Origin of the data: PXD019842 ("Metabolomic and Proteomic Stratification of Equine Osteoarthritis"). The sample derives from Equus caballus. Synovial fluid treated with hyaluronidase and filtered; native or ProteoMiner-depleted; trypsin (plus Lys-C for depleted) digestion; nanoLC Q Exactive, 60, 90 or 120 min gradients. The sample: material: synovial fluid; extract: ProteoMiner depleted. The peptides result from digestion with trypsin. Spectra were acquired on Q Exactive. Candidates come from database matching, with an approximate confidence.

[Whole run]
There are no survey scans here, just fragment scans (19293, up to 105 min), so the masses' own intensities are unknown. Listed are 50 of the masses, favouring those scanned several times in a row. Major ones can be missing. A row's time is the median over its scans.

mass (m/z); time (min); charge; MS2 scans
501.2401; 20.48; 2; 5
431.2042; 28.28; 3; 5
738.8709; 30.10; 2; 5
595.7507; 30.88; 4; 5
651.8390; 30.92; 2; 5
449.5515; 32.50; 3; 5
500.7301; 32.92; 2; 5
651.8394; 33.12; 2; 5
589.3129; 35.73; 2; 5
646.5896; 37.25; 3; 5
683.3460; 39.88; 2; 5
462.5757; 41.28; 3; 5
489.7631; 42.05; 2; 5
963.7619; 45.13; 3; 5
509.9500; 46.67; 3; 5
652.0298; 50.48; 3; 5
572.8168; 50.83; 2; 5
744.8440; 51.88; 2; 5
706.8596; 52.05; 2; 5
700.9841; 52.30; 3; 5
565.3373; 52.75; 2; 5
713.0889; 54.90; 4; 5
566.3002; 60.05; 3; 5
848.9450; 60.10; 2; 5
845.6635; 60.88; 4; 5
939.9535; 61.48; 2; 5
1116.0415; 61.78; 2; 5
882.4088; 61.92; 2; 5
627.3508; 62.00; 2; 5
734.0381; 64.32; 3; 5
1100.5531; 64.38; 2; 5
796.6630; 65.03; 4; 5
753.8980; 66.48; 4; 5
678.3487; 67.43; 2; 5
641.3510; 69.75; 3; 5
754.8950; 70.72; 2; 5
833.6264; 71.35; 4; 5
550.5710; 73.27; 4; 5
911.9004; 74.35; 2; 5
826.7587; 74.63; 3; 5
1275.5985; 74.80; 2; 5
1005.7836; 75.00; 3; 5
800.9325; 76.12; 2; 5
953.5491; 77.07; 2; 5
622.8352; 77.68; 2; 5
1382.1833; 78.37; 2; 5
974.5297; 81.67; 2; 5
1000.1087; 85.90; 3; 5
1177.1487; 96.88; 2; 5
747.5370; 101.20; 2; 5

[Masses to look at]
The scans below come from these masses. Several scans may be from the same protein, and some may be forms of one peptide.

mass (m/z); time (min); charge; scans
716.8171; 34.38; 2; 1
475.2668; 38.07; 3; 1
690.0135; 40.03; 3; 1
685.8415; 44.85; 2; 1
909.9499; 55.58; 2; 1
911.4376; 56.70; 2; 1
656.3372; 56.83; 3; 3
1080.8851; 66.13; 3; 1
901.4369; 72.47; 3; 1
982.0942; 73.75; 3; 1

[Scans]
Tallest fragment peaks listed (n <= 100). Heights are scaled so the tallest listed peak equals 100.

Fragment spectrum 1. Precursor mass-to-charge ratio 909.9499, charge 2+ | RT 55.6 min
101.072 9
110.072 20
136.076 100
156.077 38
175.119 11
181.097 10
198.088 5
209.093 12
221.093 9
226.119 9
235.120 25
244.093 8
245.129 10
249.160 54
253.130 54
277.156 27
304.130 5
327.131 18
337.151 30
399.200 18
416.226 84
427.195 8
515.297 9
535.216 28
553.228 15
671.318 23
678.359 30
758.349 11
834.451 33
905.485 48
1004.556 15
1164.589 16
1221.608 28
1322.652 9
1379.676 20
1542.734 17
Best hit: YLYGTGC(cam)VAGVYVPGSR - very high, 99%
Source protein: Plectin (PLEC, A0A9L0RSR0)
Fragment matches: 136.076 (imm Y), 175.119 (y1), 221.093 (internal-YG), 245.129 (y2-NH3), 249.160 (a2), 277.156 (b2), 399.200 (y4-NH3), 416.226 (y4), 515.297 (y5), 678.359 (y6), 834.451 (y8), 905.485 (y9), 1004.556 (y10), 1164.589 (y11), 1221.608 (y12), 1322.652 (y13), 1379.676 (y14), 1542.734 (y15)

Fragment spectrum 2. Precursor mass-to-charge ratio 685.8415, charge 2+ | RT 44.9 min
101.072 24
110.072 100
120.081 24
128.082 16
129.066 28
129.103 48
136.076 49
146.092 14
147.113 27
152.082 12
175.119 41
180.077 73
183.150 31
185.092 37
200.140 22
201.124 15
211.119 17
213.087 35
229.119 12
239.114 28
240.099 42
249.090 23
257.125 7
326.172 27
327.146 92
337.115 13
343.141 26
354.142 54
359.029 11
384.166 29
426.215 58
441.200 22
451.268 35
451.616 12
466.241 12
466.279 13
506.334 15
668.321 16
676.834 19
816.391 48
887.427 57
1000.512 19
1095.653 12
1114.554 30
Best hit: QQNLASYDYIR - very high, 99%
Source protein: Plectin (PLEC, A0A9L0RSR0)
Fragment matches: 101.072 (a1), 136.076 (imm Y), 175.119 (y1), 239.114 (b2-H2O), 240.099 (b2-NH3), 257.125 (b2), 354.142 (b3-NH3), 451.268 (y3), 466.241 (b4-H2O), 676.834 (p-H2O++), 816.391 (y6), 887.427 (y7), 1000.512 (y8), 1114.554 (y9)

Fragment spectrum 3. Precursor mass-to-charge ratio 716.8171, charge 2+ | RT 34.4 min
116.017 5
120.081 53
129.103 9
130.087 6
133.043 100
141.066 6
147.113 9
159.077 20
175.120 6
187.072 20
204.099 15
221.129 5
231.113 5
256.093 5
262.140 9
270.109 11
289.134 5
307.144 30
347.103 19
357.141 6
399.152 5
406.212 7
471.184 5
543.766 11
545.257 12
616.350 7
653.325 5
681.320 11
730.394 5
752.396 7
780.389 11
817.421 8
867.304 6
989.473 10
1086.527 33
Best hit: DAC(cam)PGDSGGPLVC(cam)K - very high, 99%
Source protein: Granzyme K (GZMK, F6UJH8)
Fragment matches: 129.103 (y1-H2O), 130.087 (y1-NH3), 133.043 (imm C(cam)), 147.113 (y1), 159.077 (a2), 187.072 (b2), 270.109 (internal-PGD), 289.134 (y2-H2O), 307.144 (y2), 347.103 (b3), 357.141 (internal-PGDS), 406.212 (y3), 471.184 (internal-PGDSGG), 543.766 (y11++), 616.350 (y5), 730.394 (y7), 817.421 (y8), 989.473 (y10), 1086.527 (y11)

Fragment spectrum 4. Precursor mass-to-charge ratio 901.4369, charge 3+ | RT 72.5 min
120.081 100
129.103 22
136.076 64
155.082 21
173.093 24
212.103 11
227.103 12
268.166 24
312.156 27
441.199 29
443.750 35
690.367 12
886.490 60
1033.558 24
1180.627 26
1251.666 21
Best hit: ATIANMC(cam)PEYGATAAFFPVDEVSIK - high, 90%
Source protein: Cytoplasmic aconitate hydratase (ACO1, A0A9L0STE1)
Fragment matches: 120.081 (imm F), 129.103 (y1-H2O), 136.076 (imm Y), 155.082 (b2-H2O), 173.093 (b2), 227.103 (internal-PE), 268.166 (b3-H2O), 312.156 (internal-PVD), 441.199 (internal-PVDE), 443.750 (y8++), 690.367 (y6), 886.490 (y8), 1033.558 (y9), 1180.627 (y10), 1251.666 (y11)

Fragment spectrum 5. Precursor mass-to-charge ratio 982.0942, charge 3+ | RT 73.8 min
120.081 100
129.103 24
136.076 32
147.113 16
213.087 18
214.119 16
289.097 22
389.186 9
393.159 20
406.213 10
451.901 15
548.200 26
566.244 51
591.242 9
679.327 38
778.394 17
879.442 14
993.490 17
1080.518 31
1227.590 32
Best hit: ASPDGYDC(cam)YFDNVGGVFSNTVIC(cam)QMK - high, 90%
Source protein: Prostaglandin reductase 1 (PTGR1, A0A9L0S2F1)
Fragment matches: 120.081 (imm F), 129.103 (y1-H2O), 136.076 (imm Y), 147.113 (y1), 213.087 (internal-PD), 214.119 (internal-NV), 289.097 (internal-C(cam)Q), 389.186 (y3-NH3), 406.213 (y3), 548.200 (internal-PDGYD), 566.244 (y4), 591.242 (b6), 679.327 (y5), 778.394 (y6), 879.442 (y7), 993.490 (y8), 1080.518 (y9), 1227.590 (y10)

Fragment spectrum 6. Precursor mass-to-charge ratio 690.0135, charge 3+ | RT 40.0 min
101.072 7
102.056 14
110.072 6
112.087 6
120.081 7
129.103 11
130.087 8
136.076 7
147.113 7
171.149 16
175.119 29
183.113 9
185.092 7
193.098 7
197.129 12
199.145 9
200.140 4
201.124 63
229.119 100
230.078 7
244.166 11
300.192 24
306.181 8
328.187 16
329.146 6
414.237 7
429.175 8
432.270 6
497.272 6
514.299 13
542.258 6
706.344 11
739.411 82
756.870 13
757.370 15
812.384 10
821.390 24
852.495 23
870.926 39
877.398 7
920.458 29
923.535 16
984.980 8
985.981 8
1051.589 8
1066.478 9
Best hit: VEVVETTQVYTEEETRR - very high, 99%
Source protein: Plectin (PLEC, A0A9L0RSR0)
Fragment matches: 101.072 (imm Q), 102.056 (imm E), 112.087 (imm R-NH3), 136.076 (imm Y), 171.149 (internal-VV-CO), 175.119 (y1), 199.145 (internal-VV), 201.124 (a2), 229.119 (b2), 300.192 (a3), 328.187 (b3), 432.270 (y3), 542.258 (y8++), 706.344 (y11++), 756.870 (y12++), 757.370 (y12++ isotope), 812.384 (y13-H2O++), 821.390 (y13++), 870.926 (y14++), 984.980 (y16++), 1066.478 (y8-NH3)

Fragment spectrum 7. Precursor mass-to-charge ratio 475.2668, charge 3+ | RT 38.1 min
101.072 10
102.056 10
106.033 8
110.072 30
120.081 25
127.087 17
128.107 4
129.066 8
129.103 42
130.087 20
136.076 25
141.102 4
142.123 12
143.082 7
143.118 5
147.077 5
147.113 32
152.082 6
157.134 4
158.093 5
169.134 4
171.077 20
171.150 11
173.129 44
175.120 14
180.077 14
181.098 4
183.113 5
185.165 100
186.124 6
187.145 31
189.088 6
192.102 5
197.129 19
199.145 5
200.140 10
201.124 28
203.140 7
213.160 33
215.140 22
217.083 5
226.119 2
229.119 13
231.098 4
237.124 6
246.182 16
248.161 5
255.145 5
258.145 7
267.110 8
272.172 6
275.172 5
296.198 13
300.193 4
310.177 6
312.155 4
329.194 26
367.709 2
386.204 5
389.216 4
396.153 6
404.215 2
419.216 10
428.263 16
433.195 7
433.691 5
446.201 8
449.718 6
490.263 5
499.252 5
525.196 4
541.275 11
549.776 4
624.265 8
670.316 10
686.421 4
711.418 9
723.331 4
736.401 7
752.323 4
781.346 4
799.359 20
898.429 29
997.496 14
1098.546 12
Best hit: IVITVVEEHEQK - very high, 99%
Source protein: Plectin (PLEC, A0A9L0RSR0)
Fragment matches: 101.072 (imm Q), 102.056 (imm E), 110.072 (imm H), 129.103 (y1-H2O), 130.087 (y1-NH3), 147.113 (y1), 185.165 (a2), 213.160 (b2), 258.145 (y2-NH3), 275.172 (y2), 300.193 (internal-TVV), 386.204 (y3-H2O), 396.153 (internal-EEH), 404.215 (y3), 449.718 (y7++), 499.252 (y8++), 525.196 (internal-EEHE), 541.275 (y4), 549.776 (y9++), 670.316 (y5), 781.346 (y6-H2O), 799.359 (y6), 898.429 (y7), 997.496 (y8), 1098.546 (y9)

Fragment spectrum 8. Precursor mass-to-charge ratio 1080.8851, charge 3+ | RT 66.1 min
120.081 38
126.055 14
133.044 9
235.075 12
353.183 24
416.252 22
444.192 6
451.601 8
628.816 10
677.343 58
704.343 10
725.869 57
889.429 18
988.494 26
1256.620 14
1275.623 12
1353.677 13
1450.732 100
Best hit: VLSSSGSEAAVPSVC(cam)FLVPPPNQEAQEAITR - low, 60%; or other - low, 40%
Source protein: Plectin (PLEC, A0A9L0RSR0), if the peptide is right
Fragment matches: 120.081 (imm F), 133.044 (imm C(cam)), 444.192 (internal-PSVC(cam)), 628.816 (y11++), 677.343 (y12++), 704.343 (internal-PSVC(cam)FL), 725.869 (y13++), 889.429 (b10), 988.494 (b11), 1256.620 (y11), 1353.677 (y12), 1450.732 (y13)

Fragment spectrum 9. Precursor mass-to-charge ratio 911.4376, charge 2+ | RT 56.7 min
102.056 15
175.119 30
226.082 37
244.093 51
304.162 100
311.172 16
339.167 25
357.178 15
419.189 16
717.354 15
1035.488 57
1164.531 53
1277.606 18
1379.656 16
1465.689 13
Best hit: ENLSTIEGNFANIDER - very high, 99%
Source protein: Dynactin subunit 2 (DCTN2, A0A9L0T5N9)
Fragment matches: 102.056 (a1), 175.119 (y1), 226.082 (b2-H2O), 244.093 (b2), 304.162 (y2), 339.167 (b3-H2O), 357.178 (b3), 419.189 (y3), 717.354 (y6), 1035.488 (y9), 1164.531 (y10), 1277.606 (y11), 1465.689 (y13)

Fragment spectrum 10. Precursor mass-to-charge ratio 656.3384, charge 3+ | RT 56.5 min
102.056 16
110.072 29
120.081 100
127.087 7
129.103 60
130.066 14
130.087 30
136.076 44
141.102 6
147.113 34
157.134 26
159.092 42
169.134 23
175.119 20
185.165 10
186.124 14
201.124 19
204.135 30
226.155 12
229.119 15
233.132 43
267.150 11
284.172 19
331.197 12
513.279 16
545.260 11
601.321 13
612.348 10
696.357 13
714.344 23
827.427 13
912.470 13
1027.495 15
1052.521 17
Best hit: KNDIENILDWNVTQHK - very high, 99%
Source protein: Cytoplasmic aconitate hydratase (ACO1, A0A9L0STE1)
Fragment matches: 102.056 (imm E), 110.072 (imm H), 129.103 (y1-H2O), 130.087 (y1-NH3), 147.113 (y1), 159.092 (imm W), 284.172 (y2), 513.279 (y4), 612.348 (y5), 714.344 (b6), 827.427 (b7), 912.470 (y7), 1027.495 (y8)

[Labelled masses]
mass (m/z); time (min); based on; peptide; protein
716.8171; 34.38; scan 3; DAC(cam)PGDSGGPLVC(cam)K; GZMK
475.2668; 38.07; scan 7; IVITVVEEHEQK; PLEC
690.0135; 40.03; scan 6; VEVVETTQVYTEEETRR; PLEC
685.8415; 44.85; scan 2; QQNLASYDYIR; PLEC
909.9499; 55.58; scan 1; YLYGTGC(cam)VAGVYVPGSR; PLEC
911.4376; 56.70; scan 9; ENLSTIEGNFANIDER; DCTN2
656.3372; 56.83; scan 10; KNDIENILDWNVTQHK; ACO1
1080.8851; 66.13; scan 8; VLSSSGSEAAVPSVC(cam)FLVPPPNQEAQEAITR (uncertain); PLEC, if the peptide is right
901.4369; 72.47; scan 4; ATIANMC(cam)PEYGATAAFFPVDEVSIK; ACO1
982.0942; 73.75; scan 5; ASPDGYDC(cam)YFDNVGGVFSNTVIC(cam)QMK; PTGR1

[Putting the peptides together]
- Scans 1, 2, 6 and 7: 4 peptides of Plectin (PLEC, A0A9L0RSR0). These scans cover residues 3188-3199, 3779-3795, 3864-3874 and 3915-3931 of its 4777 residues. Scan 8 may belong here too.
- Scans 4 and 10: 2 peptides of Cytoplasmic aconitate hydratase (ACO1, A0A9L0STE1). These scans cover residues 174-189 and 411-435 of its 1006 residues.